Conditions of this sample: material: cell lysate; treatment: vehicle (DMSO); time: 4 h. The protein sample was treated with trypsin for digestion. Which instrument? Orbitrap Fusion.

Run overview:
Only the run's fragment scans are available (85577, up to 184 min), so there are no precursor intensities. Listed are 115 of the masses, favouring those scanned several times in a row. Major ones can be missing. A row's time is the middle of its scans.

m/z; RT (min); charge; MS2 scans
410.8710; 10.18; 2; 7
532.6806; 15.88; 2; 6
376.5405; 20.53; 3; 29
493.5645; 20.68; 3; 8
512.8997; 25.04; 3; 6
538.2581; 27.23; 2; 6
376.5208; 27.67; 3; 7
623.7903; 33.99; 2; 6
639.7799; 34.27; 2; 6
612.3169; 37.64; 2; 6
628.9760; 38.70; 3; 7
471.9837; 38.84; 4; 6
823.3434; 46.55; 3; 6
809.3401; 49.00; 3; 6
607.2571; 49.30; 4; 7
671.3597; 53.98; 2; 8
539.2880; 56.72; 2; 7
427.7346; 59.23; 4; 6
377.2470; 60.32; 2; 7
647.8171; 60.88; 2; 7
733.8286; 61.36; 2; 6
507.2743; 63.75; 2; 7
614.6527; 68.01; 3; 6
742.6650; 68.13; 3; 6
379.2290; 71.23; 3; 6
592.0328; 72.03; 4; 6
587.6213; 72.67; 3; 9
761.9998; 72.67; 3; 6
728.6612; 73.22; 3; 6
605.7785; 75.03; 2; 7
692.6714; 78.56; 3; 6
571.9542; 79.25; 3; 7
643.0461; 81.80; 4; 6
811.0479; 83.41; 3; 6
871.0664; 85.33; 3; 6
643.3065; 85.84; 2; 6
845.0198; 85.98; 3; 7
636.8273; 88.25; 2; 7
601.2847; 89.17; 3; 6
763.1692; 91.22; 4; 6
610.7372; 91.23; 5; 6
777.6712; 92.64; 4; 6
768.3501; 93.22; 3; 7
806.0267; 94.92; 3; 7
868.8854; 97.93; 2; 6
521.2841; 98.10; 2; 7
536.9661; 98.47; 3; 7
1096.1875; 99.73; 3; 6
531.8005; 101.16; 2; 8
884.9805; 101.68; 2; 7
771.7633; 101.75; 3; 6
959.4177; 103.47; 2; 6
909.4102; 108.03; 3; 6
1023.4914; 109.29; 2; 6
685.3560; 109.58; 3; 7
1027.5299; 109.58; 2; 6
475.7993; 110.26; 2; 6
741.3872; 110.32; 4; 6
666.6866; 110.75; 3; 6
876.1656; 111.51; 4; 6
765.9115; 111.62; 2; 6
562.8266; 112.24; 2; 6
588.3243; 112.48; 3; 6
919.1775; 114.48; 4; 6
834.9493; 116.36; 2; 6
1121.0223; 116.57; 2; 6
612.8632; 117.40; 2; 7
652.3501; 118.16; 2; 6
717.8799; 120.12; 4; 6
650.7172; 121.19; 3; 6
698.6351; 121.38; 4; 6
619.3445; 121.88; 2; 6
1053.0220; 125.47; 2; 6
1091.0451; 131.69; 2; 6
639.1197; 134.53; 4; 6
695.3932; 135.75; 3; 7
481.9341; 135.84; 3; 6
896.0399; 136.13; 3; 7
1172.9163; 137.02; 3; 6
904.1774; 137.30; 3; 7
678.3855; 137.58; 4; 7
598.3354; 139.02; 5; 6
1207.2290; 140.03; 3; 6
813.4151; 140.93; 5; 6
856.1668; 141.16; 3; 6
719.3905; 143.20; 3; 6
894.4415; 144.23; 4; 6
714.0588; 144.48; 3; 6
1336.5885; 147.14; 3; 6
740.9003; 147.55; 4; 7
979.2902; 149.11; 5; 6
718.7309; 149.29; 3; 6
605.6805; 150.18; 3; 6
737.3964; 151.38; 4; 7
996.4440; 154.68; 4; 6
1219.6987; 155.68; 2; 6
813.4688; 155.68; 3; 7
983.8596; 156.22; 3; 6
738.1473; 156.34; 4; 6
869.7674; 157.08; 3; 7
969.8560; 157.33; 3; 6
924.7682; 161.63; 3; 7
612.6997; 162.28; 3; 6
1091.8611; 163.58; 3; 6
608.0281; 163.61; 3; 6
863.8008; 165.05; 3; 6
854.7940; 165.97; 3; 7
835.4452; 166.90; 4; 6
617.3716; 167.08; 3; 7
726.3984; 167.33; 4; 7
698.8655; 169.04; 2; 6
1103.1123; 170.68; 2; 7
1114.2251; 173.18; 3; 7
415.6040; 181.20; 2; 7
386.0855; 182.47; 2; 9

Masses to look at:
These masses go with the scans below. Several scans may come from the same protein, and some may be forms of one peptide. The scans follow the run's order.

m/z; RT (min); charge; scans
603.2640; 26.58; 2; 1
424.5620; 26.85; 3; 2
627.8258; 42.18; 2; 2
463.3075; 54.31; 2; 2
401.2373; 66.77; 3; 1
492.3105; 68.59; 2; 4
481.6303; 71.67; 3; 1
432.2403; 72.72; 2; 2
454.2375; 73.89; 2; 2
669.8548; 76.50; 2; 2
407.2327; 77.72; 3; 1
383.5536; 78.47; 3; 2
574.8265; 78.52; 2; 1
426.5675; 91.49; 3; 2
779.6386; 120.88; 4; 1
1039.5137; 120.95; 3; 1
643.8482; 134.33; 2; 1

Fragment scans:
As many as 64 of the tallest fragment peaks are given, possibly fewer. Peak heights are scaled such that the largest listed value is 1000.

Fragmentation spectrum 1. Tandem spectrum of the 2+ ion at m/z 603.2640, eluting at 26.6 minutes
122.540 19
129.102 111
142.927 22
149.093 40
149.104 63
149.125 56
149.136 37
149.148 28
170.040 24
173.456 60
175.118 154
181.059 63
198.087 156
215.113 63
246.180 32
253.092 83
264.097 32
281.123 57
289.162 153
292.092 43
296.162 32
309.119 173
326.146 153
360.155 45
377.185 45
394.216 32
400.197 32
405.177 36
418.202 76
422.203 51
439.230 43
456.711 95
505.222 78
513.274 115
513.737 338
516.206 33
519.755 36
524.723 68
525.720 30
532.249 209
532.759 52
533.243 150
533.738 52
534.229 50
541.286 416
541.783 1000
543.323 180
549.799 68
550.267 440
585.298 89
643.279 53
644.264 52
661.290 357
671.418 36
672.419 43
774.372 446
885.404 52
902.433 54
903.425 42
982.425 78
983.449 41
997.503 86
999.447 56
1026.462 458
Peptide candidates: no peptide assigned

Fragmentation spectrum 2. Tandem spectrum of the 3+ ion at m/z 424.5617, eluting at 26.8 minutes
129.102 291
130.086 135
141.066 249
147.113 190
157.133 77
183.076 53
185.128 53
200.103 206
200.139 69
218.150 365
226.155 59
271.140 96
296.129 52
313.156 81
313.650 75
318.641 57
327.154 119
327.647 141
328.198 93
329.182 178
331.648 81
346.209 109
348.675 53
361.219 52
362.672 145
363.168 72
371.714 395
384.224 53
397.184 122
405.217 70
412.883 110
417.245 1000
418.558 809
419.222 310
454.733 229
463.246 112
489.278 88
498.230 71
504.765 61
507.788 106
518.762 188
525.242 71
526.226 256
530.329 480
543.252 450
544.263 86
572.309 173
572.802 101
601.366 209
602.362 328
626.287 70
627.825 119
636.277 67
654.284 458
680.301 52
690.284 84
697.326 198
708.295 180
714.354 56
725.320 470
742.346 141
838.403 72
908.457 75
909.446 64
Peptide candidates:
  QEREQAIAQAK	99%
Fragment assignments:
  129.102 y1-H2O
  130.086 y1-NH3
  147.113 y1
  157.133 internal AI-CO
  185.128 internal AI
  200.103 internal QA
  200.139 y2-H2O
  218.150 y2
  271.140 internal AQA
  327.154 b5-H2O(2+)
  327.647 b5-NH3(2+)
  328.198 y3-H2O
  329.182 y3-NH3
  346.209 y3
  362.672 b6-H2O(2+)
  363.168 b6-NH3(2+)
  384.224 internal QAIA
  397.184 b3-NH3
  417.245 y4
  418.558 prec-H2O(3+)
  454.733 b8-H2O(2+)
  507.788 y9(2+)
  518.762 b9-H2O(2+)
  525.242 b4-H2O
  526.226 b4-NH3
  530.329 y5
  543.252 b4
  572.309 y10(2+)
  601.366 y6
  654.284 b5-NH3
  714.354 a6
  725.320 b6-NH3
  742.346 b6
  838.403 b7-NH3
  908.457 b8-H2O
  909.446 b8-NH3

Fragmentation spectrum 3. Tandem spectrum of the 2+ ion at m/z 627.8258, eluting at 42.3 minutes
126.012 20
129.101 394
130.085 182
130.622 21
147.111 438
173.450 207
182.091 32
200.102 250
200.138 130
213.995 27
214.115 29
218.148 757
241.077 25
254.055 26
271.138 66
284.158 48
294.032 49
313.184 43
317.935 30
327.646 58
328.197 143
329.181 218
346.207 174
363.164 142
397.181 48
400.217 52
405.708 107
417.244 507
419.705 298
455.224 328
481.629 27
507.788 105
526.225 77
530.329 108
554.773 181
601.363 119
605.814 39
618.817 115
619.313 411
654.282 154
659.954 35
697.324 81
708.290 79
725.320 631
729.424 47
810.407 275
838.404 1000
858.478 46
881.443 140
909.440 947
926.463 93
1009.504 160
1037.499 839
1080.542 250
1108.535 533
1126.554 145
Against scan 2, the neutral mass is about 17.03 Da lighter. The peaks in common include scan 2's y1, y2, y3, y4, y5, y6 and y9(2+). Shifted by that mass: that scan's b4 to 526.225, b6 to 725.320.
Peptide candidates:
  (pyro)-QEREQAIAQAK	99%
Fragment assignments:
  129.101 y1-H2O
  130.085 y1-NH3
  147.111 y1
  200.102 internal QA
  200.138 y2-H2O
  218.148 y2
  271.138 internal AQA
  313.184 internal QAI
  327.646 b5(2+)
  328.197 y3-H2O
  329.181 y3-NH3
  346.207 y3
  363.164 b6(2+)
  397.181 b3
  400.217 y4-NH3
  417.244 y4
  419.705 b7(2+)
  455.224 b8(2+)
  507.788 y9(2+)
  526.225 b4
  530.329 y5
  554.773 b10(2+)
  601.363 y6
  618.817 prec-H2O(2+)
  619.313 prec-NH3(2+)
  654.282 b5
  697.324 a6
  708.290 b6-NH3
  725.320 b6
  729.424 y7
  810.407 a7
  838.404 b7
  881.443 a8
  909.440 b8
  1009.504 a9
  1037.499 b9
  1080.542 a10
  1108.535 b10

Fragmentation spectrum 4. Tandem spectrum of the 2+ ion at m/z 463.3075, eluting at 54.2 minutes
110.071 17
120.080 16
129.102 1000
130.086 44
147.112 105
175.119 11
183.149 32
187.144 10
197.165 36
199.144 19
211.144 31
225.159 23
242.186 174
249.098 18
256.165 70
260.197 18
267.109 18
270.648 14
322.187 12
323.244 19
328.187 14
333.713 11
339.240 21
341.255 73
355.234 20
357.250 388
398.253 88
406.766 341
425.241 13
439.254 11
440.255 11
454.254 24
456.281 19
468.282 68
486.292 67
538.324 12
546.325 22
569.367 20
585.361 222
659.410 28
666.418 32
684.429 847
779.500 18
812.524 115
Peptide candidates:
  IKVVEPLK	99%
Fragment assignments:
  129.102 y1-H2O
  130.086 y1-NH3
  147.112 y1
  183.149 internal PL-CO
  199.144 internal VV
  211.144 internal PL
  225.159 b2-NH3
  242.186 b2
  260.197 y2
  323.244 b3-H2O
  328.187 internal VVE
  333.713 b6(2+)
  339.240 y3-H2O
  341.255 b3
  357.250 y3
  398.253 y7-NH3(2+)
  406.766 y7(2+)
  425.241 internal VVEP
  439.254 internal VEPL
  456.281 internal KVVE
  468.282 y4-H2O
  486.292 y4
  569.367 b5
  585.361 y5
  666.418 b6
  684.429 y6
  779.500 b7
  812.524 y7

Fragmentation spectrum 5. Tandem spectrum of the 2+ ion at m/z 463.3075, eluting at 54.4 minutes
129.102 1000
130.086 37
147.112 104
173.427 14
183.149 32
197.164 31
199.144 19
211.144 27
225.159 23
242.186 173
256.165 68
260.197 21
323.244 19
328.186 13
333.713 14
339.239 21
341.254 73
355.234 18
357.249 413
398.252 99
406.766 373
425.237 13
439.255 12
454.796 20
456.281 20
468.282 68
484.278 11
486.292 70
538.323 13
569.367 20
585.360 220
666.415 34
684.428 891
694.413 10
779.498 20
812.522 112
Same precursor as scan 4 and at about the same time. Shared peaks include scan 4's y1, y2, y3, y4, y5, y6, y7 and y7(2+).
Peptide candidates:
  IKVVEPLK	99%
Fragment assignments:
  129.102 y1-H2O
  130.086 y1-NH3
  147.112 y1
  183.149 internal PL-CO
  199.144 internal VV
  211.144 internal PL
  225.159 b2-NH3
  242.186 b2
  260.197 y2
  323.244 b3-H2O
  328.186 internal VVE
  333.713 b6(2+)
  339.239 y3-H2O
  341.254 b3
  357.249 y3
  398.252 y7-NH3(2+)
  406.766 y7(2+)
  425.237 internal VVEP
  439.255 internal VEPL
  454.796 prec-NH3(2+)
  456.281 internal KVVE
  468.282 y4-H2O
  486.292 y4
  569.367 b5
  585.360 y5
  666.415 b6
  684.428 y6
  779.498 b7
  812.522 y7

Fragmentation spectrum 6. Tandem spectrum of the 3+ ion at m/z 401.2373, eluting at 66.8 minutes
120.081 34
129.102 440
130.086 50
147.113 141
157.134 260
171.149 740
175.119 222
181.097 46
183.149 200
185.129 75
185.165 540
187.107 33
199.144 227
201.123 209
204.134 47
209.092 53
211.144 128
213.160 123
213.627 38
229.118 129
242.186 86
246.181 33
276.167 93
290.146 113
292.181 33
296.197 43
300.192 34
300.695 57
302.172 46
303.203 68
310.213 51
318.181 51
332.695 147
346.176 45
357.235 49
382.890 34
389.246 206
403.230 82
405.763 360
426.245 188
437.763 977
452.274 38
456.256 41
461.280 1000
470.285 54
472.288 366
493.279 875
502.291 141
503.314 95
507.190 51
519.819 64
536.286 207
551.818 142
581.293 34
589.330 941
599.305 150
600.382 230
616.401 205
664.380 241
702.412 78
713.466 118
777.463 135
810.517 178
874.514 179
Peptide candidates:
  VVEPLKM(ox)LTR	99%
Fragment assignments:
  171.149 a2
  175.119 y1
  199.144 b2
  276.167 y2
  300.192 a3
  300.695 y5-CH4SO(2+)
  332.695 y5(2+)
  389.246 y3
  405.763 y7-CH4SO(2+)
  437.763 y7(2+)
  472.288 y4-CH4SO
  493.279 y8-H2O(2+)
  519.819 y9-CH4SO(2+)
  536.286 y4
  551.818 y9(2+)
  600.382 y5-CH4SO
  664.380 y5
  713.466 y6-CH4SO
  777.463 y6
  810.517 y7-CH4SO
  874.514 y7

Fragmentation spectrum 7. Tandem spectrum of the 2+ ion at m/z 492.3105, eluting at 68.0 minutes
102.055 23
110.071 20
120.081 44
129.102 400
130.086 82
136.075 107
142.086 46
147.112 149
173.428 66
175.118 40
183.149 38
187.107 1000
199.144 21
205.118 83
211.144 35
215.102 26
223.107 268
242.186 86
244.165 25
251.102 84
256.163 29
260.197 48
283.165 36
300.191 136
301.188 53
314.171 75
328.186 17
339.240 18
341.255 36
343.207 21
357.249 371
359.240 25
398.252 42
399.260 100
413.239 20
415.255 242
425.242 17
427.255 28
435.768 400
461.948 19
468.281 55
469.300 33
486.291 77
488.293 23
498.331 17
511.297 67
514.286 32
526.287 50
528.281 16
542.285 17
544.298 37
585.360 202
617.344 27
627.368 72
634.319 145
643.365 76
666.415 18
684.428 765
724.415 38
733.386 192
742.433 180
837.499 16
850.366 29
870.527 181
Against scan 4, the neutral mass is about 58.01 Da heavier. The peaks in common include that scan's y1, y2, y3, y4, y5 and y6. Moved by the same mass: that scan's b2 to 300.191, b3 to 399.260, b5 to 627.368, b7 to 837.499, y7 to 870.527.
Peptide candidates:
  IK(cm)VVEPLK	75%
  something unlisted	25%
Fragment assignments:
  102.055 E immonium
  129.102 y1-H2O
  130.086 y1-NH3
  147.112 y1
  183.149 internal PL-CO
  199.144 internal VV
  211.144 internal PL
  242.186 y2-H2O
  260.197 y2
  283.165 b2-NH3
  300.191 b2
  328.186 internal VVE
  339.240 y3-H2O
  357.249 y3
  399.260 b3
  425.242 internal VVEP
  427.255 y7-NH3(2+)
  435.768 y7(2+)
  468.281 y4-H2O
  486.291 y4
  498.331 b4
  514.286 internal K(cm)VVE
  585.360 y5
  627.368 b5
  666.415 y6-H2O
  684.428 y6
  837.499 b7
  870.527 y7

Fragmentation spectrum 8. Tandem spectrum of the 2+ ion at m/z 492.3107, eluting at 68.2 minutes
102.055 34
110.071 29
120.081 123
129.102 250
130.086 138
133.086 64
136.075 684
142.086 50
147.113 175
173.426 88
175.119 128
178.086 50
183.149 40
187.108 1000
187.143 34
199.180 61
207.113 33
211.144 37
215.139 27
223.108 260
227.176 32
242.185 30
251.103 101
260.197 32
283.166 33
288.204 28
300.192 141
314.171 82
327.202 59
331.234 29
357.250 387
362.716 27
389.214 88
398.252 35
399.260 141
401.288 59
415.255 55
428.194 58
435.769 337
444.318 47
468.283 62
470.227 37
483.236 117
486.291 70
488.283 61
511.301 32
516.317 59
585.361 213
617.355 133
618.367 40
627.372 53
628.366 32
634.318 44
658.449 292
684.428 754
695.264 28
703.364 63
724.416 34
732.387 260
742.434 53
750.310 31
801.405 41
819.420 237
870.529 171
Against scan 4, the neutral mass is about 58.01 Da heavier. Shared peaks include that scan's y1, y2, y3, y4, y5 and y6. Moved by the same mass, divided by the ion's charge: scan 4's b2 to 300.192, b3 to 399.260, b5 to 627.372, b6(2+) to 362.716, y7 to 870.529.
Peptide candidates:
  IK(cm)VVEPLK	75%
  something unlisted	25%
Fragment assignments:
  102.055 E immonium
  129.102 y1-H2O
  130.086 y1-NH3
  147.113 y1
  242.185 y2-H2O
  260.197 y2
  283.166 b2-NH3
  300.192 b2
  357.250 y3
  362.716 b6(2+)
  399.260 b3
  435.769 y7(2+)
  468.283 y4-H2O
  486.291 y4
  585.361 y5
  627.372 b5
  684.428 y6
  870.529 y7

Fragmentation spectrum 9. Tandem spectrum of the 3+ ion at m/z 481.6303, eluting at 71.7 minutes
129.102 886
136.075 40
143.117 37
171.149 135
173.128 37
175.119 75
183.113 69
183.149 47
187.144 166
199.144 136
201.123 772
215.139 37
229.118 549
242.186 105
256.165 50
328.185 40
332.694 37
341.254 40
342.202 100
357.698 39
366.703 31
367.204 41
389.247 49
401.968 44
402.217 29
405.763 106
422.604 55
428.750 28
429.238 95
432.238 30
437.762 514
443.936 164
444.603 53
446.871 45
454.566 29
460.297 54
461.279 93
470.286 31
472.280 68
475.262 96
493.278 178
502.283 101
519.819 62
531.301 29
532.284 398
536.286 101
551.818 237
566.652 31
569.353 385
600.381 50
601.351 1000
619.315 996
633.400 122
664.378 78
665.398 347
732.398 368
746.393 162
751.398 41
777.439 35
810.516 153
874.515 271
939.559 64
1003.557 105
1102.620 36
Relative to scan 6, this peptide measures about 241.18 Da heavier. Recurring here: that scan's y1, y3, y4, y5, y5(2+), y7, y7(2+) and y9(2+).
Peptide candidates:
  IKVVEPLKM(ox)LTR	99%
Fragment assignments:
  175.119 y1
  242.186 b2
  328.185 internal VVE
  332.694 y5(2+)
  341.254 b3
  389.247 y3
  405.763 y7-CH4SO(2+)
  437.762 y7(2+)
  443.936 y11(3+)
  460.297 prec-CH4SO(3+)
  470.286 y8-CH4SO(2+)
  493.278 y8-H2O(2+)
  502.283 y8(2+)
  519.819 y9-CH4SO(2+)
  536.286 y4
  551.818 y9(2+)
  569.353 y10-CH4SO(2+)
  600.381 y5-CH4SO
  601.351 y10(2+)
  633.400 y11-CH4SO(2+)
  664.378 y5
  665.398 y11(2+)
  810.516 y7-CH4SO
  874.515 y7
  939.559 y8-CH4SO
  1003.557 y8
  1102.620 y9

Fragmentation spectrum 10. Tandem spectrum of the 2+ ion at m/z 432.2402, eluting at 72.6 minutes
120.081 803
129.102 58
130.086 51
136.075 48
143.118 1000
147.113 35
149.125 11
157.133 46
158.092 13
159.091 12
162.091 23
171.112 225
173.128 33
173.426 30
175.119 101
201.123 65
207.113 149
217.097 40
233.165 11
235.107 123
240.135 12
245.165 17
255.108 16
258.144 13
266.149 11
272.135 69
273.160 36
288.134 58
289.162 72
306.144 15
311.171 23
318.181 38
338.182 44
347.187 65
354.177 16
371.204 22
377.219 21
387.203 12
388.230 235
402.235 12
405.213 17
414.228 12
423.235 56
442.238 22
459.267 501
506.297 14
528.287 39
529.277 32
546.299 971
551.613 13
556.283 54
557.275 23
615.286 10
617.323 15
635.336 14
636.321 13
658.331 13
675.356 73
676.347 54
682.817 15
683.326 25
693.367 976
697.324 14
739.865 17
Peptide candidates:
  GIFSAVNR	99%
Fragment assignments:
  120.081 F immonium
  143.118 a2
  158.092 y1-NH3
  171.112 b2
  175.119 y1
  207.113 internal FS-CO
  217.097 internal FS-H2O
  235.107 internal FS
  240.135 internal SAV-H2O
  258.144 internal SAV
  272.135 y2-NH3
  288.134 internal FSA-H2O
  289.162 y2
  306.144 internal FSA
  318.181 b3
  338.182 y6-H2O(2+)
  347.187 y6(2+)
  371.204 y3-NH3
  377.219 a4
  387.203 b4-H2O
  388.230 y3
  405.213 b4
  423.235 prec-H2O(2+)
  442.238 y4-NH3
  459.267 y4
  528.287 y5-H2O
  529.277 y5-NH3
  546.299 y5
  675.356 y6-H2O
  676.347 y6-NH3
  693.367 y6

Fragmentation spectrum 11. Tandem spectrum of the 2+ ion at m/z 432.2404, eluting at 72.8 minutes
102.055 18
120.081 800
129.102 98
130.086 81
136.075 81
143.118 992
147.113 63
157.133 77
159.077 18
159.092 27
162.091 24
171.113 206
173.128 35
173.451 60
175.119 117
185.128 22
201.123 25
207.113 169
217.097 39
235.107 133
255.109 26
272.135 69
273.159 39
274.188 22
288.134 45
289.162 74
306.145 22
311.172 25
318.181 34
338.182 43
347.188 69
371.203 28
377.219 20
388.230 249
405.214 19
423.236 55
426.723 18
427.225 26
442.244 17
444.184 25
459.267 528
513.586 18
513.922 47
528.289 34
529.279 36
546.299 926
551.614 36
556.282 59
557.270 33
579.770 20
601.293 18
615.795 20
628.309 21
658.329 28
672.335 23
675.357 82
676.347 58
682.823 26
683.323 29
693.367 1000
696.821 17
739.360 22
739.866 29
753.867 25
The same precursor as scan 10 and at about the same time. Shared peaks include that scan's b4, y1, y2, y3, y4, y5, y6 and y6(2+).
Peptide candidates:
  GIFSAVNR	99%
Fragment assignments:
  120.081 F immonium
  143.118 a2
  159.077 internal SA
  171.113 b2
  175.119 y1
  207.113 internal FS-CO
  217.097 internal FS-H2O
  235.107 internal FS
  272.135 y2-NH3
  288.134 internal FSA-H2O
  289.162 y2
  306.145 internal FSA
  318.181 b3
  338.182 y6-H2O(2+)
  347.188 y6(2+)
  371.203 y3-NH3
  377.219 a4
  388.230 y3
  405.214 b4
  423.236 prec-H2O(2+)
  442.244 y4-NH3
  459.267 y4
  528.289 y5-H2O
  546.299 y5
  672.335 b7-NH3
  675.357 y6-H2O
  676.347 y6-NH3
  693.367 y6

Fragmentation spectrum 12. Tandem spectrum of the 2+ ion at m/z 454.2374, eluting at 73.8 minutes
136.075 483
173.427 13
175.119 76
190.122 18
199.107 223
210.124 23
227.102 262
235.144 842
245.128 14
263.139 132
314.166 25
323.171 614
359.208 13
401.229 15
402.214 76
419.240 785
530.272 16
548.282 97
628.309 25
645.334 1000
Peptide candidates:
  YVPEPFR	99%
Fragment assignments:
  136.075 Y immonium
  175.119 y1
  199.107 internal PE-CO
  227.102 internal PE
  235.144 a2
  245.128 b2-H2O
  263.139 b2
  314.166 y5-H2O(2+)
  323.171 y5(2+)
  401.229 y3-H2O
  402.214 y3-NH3
  419.240 y3
  530.272 y4-H2O
  548.282 y4
  628.309 y5-NH3
  645.334 y5

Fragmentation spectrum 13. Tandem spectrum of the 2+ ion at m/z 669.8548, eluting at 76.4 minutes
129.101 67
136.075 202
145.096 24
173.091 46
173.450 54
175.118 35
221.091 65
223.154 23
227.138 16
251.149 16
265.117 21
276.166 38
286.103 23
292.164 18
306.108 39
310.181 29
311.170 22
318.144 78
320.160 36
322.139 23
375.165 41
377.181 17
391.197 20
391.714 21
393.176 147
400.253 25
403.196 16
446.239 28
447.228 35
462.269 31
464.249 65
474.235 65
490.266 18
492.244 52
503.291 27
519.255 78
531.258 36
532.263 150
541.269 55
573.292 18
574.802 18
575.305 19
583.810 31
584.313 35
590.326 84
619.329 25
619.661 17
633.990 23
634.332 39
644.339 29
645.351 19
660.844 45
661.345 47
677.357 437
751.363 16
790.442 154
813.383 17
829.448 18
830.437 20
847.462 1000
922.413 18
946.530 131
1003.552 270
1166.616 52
Peptide candidates:
  ATYGVGISSNITR	99%
Fragment assignments:
  136.075 Y immonium
  145.096 a2
  173.091 b2
  175.118 y1
  221.091 internal YG
  265.117 internal TY
  276.166 y2
  318.144 b3-H2O
  320.160 internal YGV
  322.139 internal TYG
  375.165 b4-H2O
  377.181 internal YGVG
  393.176 b4
  464.249 a5
  474.235 b5-H2O
  492.244 b5
  503.291 y4
  531.258 b6-H2O
  573.292 y5-NH3
  574.802 y11-H2O(2+)
  575.305 y11-H2O(2+) iso1
  583.810 y11(2+)
  584.313 y11(2+) iso1
  590.326 y5
  634.332 y12(2+)
  644.339 b7-H2O
  660.844 prec-H2O(2+)
  661.345 prec-NH3(2+)
  677.357 y6
  790.442 y7
  829.448 y8-H2O
  830.437 y8-NH3
  847.462 y8
  946.530 y9
  1003.552 y10
  1166.616 y11

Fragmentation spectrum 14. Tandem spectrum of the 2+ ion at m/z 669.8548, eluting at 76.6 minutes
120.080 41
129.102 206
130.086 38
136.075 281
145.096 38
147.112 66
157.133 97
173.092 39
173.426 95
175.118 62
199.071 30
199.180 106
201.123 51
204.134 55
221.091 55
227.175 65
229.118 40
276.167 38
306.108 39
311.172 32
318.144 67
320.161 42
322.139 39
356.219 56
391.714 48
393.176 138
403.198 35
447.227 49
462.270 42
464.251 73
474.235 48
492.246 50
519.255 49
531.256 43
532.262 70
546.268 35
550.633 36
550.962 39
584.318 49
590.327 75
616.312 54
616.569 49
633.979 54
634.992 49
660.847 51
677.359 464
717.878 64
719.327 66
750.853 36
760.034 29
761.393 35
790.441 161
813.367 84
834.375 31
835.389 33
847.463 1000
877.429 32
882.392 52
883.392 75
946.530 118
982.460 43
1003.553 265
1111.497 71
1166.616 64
Same precursor as scan 13 and at about the same time. The peaks in common include that scan's y2, y5, y6, y7, y8, y9, y10 and y11.
Peptide candidates:
  ATYGVGISSNITR	99%
Fragment assignments:
  136.075 Y immonium
  145.096 a2
  173.092 b2
  175.118 y1
  201.123 internal IS
  221.091 internal YG
  276.167 y2
  318.144 b3-H2O
  320.161 internal YGV
  322.139 internal TYG
  393.176 b4
  464.251 a5
  474.235 b5-H2O
  492.246 b5
  531.256 b6-H2O
  590.327 y5
  660.847 prec-H2O(2+)
  677.359 y6
  790.441 y7
  847.463 y8
  946.530 y9
  1003.553 y10
  1166.616 y11

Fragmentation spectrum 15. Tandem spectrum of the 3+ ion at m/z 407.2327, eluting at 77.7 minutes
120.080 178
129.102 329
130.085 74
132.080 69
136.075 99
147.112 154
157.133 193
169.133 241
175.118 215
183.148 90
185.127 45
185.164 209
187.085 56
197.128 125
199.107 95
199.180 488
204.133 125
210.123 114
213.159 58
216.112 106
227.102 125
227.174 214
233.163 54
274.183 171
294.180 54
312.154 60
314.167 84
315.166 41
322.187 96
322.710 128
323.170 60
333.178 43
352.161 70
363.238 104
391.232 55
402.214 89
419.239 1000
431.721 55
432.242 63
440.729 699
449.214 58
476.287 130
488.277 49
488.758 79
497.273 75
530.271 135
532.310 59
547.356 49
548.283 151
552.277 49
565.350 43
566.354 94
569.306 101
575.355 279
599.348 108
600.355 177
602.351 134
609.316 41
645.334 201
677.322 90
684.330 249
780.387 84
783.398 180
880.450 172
Against scan 12, the neutral mass is about 312.22 Da heavier. Shared peaks include scan 12's y1, y3, y4, y5 and y5(2+). Shifted by that mass: scan 12's b2 to 575.355 (b5 here).
Peptide candidates:
  AIKYVPEPFR	99%
Fragment assignments:
  120.080 F immonium
  136.075 Y immonium
  157.133 a2
  175.118 y1
  185.127 b2
  210.123 y3(2+)
  314.167 y5-H2O(2+)
  322.187 y2
  323.170 y5(2+)
  391.232 internal KYV
  402.214 y3-NH3
  419.239 y3
  476.287 b4
  530.271 y4-H2O
  547.356 a5
  548.283 y4
  575.355 b5
  645.334 y5
Looks chimeric with: LLLPVDHVEGK (3+), giving y1 147.112, y2 204.133, b2 227.174, y3 333.178, y4 432.242, y5 569.306, y6 684.330, y7 783.398, y8 880.450

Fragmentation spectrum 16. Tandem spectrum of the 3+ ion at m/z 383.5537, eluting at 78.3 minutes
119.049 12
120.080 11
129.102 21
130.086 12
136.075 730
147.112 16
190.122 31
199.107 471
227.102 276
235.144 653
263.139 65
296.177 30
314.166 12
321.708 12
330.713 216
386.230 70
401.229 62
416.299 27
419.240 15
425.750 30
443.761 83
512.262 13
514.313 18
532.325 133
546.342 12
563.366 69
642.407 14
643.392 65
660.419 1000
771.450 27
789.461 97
Compared with scan 12, the neutral mass is about 241.18 Da heavier. Recurring here: scan 12's b2. Moved by the same mass, divided by the ion's charge: that scan's y1 to 416.299 (y3 here), y3 to 660.419 (y5 here), y4 to 789.461 (y6 here), y5(2+) to 443.761 (y7(2+) here).
Peptide candidates:
  YVPEPFRIK	99%
Fragment assignments:
  120.080 F immonium
  129.102 y1-H2O
  130.086 y1-NH3
  136.075 Y immonium
  147.112 y1
  199.107 internal PE-CO
  227.102 internal PE
  235.144 a2
  263.139 b2
  296.177 y7(3+)
  330.713 y5(2+)
  386.230 y6-H2O(2+)
  401.229 internal PFR
  416.299 y3
  443.761 y7(2+)
  514.313 internal PFRI
  546.342 y4-NH3
  563.366 y4
  643.392 y5-NH3
  660.419 y5
  771.450 y6-H2O
  789.461 y6

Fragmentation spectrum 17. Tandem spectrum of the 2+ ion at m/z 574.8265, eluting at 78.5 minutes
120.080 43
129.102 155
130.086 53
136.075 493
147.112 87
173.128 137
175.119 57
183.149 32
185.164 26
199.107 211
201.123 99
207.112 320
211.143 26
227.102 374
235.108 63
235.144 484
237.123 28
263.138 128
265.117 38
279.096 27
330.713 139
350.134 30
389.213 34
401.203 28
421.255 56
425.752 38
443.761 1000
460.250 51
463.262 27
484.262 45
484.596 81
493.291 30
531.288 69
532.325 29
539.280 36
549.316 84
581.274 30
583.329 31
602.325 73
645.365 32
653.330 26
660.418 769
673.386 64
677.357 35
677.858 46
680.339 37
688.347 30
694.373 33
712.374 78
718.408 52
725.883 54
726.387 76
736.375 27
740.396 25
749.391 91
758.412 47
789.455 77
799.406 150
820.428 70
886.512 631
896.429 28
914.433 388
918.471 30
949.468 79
The same neutral mass as scan 16, in a different charge state and at about the same time. Recurring here: scan 16's b2, y1, y5, y5(2+), y6 and y7(2+).
Peptide candidates:
  YVPEPFRIK	98%
Fragment assignments:
  120.080 F immonium
  129.102 y1-H2O
  130.086 y1-NH3
  136.075 Y immonium
  147.112 y1
  199.107 internal PE-CO
  227.102 internal PE
  235.144 a2
  263.138 b2
  330.713 y5(2+)
  443.761 y7(2+)
  493.291 y8(2+)
  660.418 y5
  789.455 y6
  886.512 y7
Looks chimeric with: AYDSYQFVR (2+), giving y1 175.119, b2 235.108, b3 350.134, y3 421.255, y4 549.316, y5 712.374, y6 799.406, y7 914.433

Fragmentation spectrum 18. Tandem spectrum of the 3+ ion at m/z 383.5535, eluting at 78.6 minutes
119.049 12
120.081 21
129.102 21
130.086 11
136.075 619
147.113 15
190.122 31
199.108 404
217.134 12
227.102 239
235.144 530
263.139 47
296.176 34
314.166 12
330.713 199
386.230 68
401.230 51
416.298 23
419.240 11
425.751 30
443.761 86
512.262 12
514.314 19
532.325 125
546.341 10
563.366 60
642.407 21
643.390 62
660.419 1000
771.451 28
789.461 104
The same neutral mass as scan 17, at another charge and at about the same time. Shared peaks include scan 17's b2, y1, y5, y5(2+), y6 and y7(2+).
Peptide candidates:
  YVPEPFRIK	99%
Fragment assignments:
  120.081 F immonium
  129.102 y1-H2O
  130.086 y1-NH3
  136.075 Y immonium
  147.113 y1
  199.108 internal PE-CO
  227.102 internal PE
  235.144 a2
  263.139 b2
  296.176 y7(3+)
  330.713 y5(2+)
  386.230 y6-H2O(2+)
  401.230 internal PFR
  416.298 y3
  443.761 y7(2+)
  514.314 internal PFRI
  546.341 y4-NH3
  563.366 y4
  643.390 y5-NH3
  660.419 y5
  771.451 y6-H2O
  789.461 y6

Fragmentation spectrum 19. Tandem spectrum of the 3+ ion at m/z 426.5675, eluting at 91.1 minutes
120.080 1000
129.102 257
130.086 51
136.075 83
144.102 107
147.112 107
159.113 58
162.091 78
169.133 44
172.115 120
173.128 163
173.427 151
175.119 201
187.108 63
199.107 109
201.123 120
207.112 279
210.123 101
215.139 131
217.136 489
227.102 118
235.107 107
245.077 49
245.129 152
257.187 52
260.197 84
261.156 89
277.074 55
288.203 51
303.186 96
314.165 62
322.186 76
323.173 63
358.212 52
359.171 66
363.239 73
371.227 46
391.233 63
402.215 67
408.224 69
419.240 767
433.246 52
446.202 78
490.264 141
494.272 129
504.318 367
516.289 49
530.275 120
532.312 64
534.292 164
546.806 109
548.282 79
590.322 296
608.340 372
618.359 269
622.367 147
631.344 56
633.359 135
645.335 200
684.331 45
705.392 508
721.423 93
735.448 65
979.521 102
Against scan 15, the neutral mass is about 58.00 Da heavier. The peaks in common include that scan's y1, y2, y3, y3(2+), y4, y5 and y5(2+). Shifted by that mass: scan 15's b4 to 534.292, b5 to 633.359.
Peptide candidates:
  AIK(cm)YVPEPFR	70%
  something unlisted	30%
Fragment assignments:
  120.080 F immonium
  136.075 Y immonium
  175.119 y1
  210.123 y3(2+)
  314.165 y5-H2O(2+)
  322.186 y2
  323.173 y5(2+)
  371.227 b3
  402.215 y3-NH3
  419.240 y3
  530.275 y4-H2O
  534.292 b4
  548.282 y4
  633.359 b5
  645.335 y5

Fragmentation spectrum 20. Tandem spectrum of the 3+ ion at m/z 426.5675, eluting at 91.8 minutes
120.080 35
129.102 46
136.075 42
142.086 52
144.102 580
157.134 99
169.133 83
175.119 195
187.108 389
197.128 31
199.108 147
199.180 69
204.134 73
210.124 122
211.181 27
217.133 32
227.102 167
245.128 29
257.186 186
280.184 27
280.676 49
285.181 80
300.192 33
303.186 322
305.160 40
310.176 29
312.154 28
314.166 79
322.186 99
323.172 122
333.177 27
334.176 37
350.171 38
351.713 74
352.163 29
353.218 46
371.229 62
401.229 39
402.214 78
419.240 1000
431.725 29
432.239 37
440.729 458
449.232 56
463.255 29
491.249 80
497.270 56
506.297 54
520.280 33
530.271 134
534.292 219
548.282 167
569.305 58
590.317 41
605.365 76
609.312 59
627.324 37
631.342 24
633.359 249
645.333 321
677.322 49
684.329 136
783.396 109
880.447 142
Relative to scan 15, this peptide measures about 58.00 Da heavier. Shared peaks include scan 15's y1, y2, y3, y3(2+), y4, y5 and y5(2+). Shifted by that mass: scan 15's b4 to 534.292, b5 to 633.359.
Peptide candidates:
  AIK(cm)YVPEPFR	70%
  something unlisted	30%
Fragment assignments:
  120.080 F immonium
  136.075 Y immonium
  157.134 a2
  169.133 internal VP-CO
  175.119 y1
  197.128 internal VP
  199.108 internal PE-CO
  210.124 y3(2+)
  217.133 internal PF-CO
  227.102 internal PE
  245.128 internal PF
  300.192 internal IK(cm)
  305.160 y2-NH3
  314.166 y5-H2O(2+)
  322.186 y2
  323.172 y5(2+)
  350.171 internal K(cm)Y
  353.218 b3-H2O
  371.229 b3
  401.229 y3-H2O
  402.214 y3-NH3
  419.240 y3
  463.255 internal IK(cm)Y
  506.297 a4
  530.271 y4-H2O
  534.292 b4
  548.282 y4
  605.365 a5
  627.324 y5-H2O
  633.359 b5
  645.333 y5

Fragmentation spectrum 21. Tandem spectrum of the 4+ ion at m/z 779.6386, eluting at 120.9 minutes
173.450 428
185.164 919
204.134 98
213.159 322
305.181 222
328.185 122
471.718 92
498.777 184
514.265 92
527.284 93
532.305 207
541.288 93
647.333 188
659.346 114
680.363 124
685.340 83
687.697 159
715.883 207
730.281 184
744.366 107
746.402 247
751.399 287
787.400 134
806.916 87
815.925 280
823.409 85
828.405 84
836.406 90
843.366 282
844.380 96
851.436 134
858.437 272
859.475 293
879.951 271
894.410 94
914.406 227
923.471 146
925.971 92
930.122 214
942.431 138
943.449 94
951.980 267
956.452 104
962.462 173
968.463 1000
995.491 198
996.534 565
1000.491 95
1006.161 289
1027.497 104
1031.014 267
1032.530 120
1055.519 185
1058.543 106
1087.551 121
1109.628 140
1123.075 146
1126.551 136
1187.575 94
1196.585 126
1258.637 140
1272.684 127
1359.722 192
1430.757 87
Peptide candidates:
  VLDYNEHALASGSGAEAASYIHLVDQVTGK	99%
Fragment assignments:
  185.164 a2
  204.134 y2
  213.159 b2
  305.181 y3
  328.185 b3
  471.718 b8(2+)
  498.777 y9(2+)
  532.305 y5
  647.333 y6
  680.363 y12(2+)
  715.883 y13(2+)
  746.402 y7
  751.399 y14(2+)
  806.916 y15-H2O(2+)
  815.925 y15(2+)
  851.436 y16(2+)
  859.475 y8
  879.951 y17(2+)
  923.471 y18(2+)
  930.122 y27(3+)
  942.431 b8
  951.980 y19(2+)
  968.463 y28(3+)
  995.491 y20(2+)
  996.534 y9
  1006.161 y29(3+)
  1031.014 y21(2+)
  1055.519 b9
  1087.551 y22(2+)
  1109.628 y10
  1123.075 y23(2+)
  1126.551 b10
  1272.684 y11
  1359.722 y12
  1430.757 y13

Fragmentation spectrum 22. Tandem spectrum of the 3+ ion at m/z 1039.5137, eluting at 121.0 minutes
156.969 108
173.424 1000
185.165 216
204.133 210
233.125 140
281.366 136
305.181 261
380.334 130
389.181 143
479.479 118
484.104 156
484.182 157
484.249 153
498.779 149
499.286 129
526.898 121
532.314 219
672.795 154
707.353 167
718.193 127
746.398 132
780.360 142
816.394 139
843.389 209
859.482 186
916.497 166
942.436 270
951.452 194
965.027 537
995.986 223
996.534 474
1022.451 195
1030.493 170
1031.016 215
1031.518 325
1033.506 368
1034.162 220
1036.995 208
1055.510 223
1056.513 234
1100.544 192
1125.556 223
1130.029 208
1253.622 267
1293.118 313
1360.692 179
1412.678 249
Peptide candidates:
  VLDYNEHALASGSGAEAASYIHLVDQVTGK as its M+1 isotope	90%
Fragment assignments:
  185.165 a2
  204.133 y2
  305.181 y3
  498.779 y9(2+)
  532.314 y5
  746.398 y7
  843.389 b17(2+)
  859.482 y8
  942.436 b8
  996.534 y9
  1031.016 y21(2+)
  1031.518 y21(2+) iso1
  1033.506 prec-NH3(3+)
  1055.510 b9
  1056.513 b9 iso1

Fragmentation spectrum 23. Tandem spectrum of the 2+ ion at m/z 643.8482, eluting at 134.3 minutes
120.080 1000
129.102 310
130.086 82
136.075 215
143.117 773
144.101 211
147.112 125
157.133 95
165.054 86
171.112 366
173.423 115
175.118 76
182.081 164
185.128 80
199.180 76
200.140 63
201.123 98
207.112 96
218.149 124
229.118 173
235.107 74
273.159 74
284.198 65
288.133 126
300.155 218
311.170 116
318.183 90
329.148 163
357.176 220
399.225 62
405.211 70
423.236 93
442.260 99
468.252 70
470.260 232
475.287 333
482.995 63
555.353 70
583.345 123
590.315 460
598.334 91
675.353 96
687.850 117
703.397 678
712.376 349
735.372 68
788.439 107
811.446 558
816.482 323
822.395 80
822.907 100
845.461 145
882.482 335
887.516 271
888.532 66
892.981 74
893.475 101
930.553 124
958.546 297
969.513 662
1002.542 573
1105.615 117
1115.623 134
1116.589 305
Against scan 11, this peptide measures about 423.22 Da heavier. Shared peaks include scan 11's b2, b3 and b4. Moved by the same mass: that scan's y1 to 598.334 (y4 here), y2 to 712.376 (y5 here), y3 to 811.446 (y6 here), y4 to 882.482 (y7 here), y5 to 969.513 (y8 here).
Peptide candidates:
  GIFSAVNRLFY	99%
Fragment assignments:
  120.080 F immonium
  136.075 Y immonium
  143.117 a2
  171.112 b2
  182.081 y1
  207.112 internal FS-CO
  235.107 internal FS
  318.183 b3
  329.148 y2
  405.211 b4
  423.236 b8(2+)
  598.334 y4
  712.376 y5
  811.446 y6
  845.461 b8
  882.482 y7
  930.553 a9
  958.546 b9
  969.513 y8
  1105.615 b10
  1116.589 y9
Looks chimeric with: GIIDAILDGSIAK (2+), giving y1 147.112, y2 218.149, b3 284.198, b4 399.225, b5 470.260, y5 475.287, b6 583.345, y6 590.315, y7 703.397, y8 816.482, y9 887.516, y10 1002.542, y11 1115.623

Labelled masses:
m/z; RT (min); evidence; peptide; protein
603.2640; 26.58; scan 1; not assigned; -
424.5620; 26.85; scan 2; QEREQAIAQAK; Tryptophanase (A0A3E2VBV3)
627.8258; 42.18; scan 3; (pyro)-QEREQAIAQAK; Tryptophanase (A0A3E2VBV3)
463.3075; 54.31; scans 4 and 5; IKVVEPLK; Tryptophanase (A0A3E2VBV3)
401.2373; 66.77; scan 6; VVEPLKM(ox)LTR; Tryptophanase (A0A3E2VBV3)
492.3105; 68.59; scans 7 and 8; IK(cm)VVEPLK (uncertain); Tryptophanase (A0A3E2VBV3), if the peptide is right
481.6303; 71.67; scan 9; IKVVEPLKM(ox)LTR; Tryptophanase (A0A3E2VBV3)
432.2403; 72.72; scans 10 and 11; GIFSAVNR; leuA
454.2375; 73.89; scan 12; YVPEPFR; Tryptophanase (A0A3E2VBV3)
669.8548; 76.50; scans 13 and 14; ATYGVGISSNITR; leuA
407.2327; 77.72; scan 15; AIKYVPEPFR; Tryptophanase (A0A3E2VBV3)
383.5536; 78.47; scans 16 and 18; YVPEPFRIK; Tryptophanase (A0A3E2VBV3)
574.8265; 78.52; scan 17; YVPEPFRIK; Tryptophanase (A0A3E2VBV3)
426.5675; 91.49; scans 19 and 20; AIK(cm)YVPEPFR (uncertain); Tryptophanase (A0A3E2VBV3), if the peptide is right
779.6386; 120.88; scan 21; VLDYNEHALASGSGAEAASYIHLVDQVTGK; leuA
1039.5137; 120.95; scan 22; VLDYNEHALASGSGAEAASYIHLVDQVTGK as its M+1 isotope; leuA
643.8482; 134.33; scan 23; GIFSAVNRLFY; leuA

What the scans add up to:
- Scans 2, 3, 4, 5, 6, 9, 12, 15, 16, 17 and 18: 7 peptides of Tryptophanase (ABID13_005285, A0A3E2VBV3, Enterocloster citroniae). These scans cover residues 2-34 of its 463 residues. Scans 7, 8, 19 and 20 may belong here too.
- Scans 10, 11, 13, 14, 21, 22 and 23: 4 peptides of 2-isopropylmalate synthase (leuA, A0ABV1D0U2, Enterocloster hominis). These scans cover residues 498-540 and 545-555 of its 555 residues.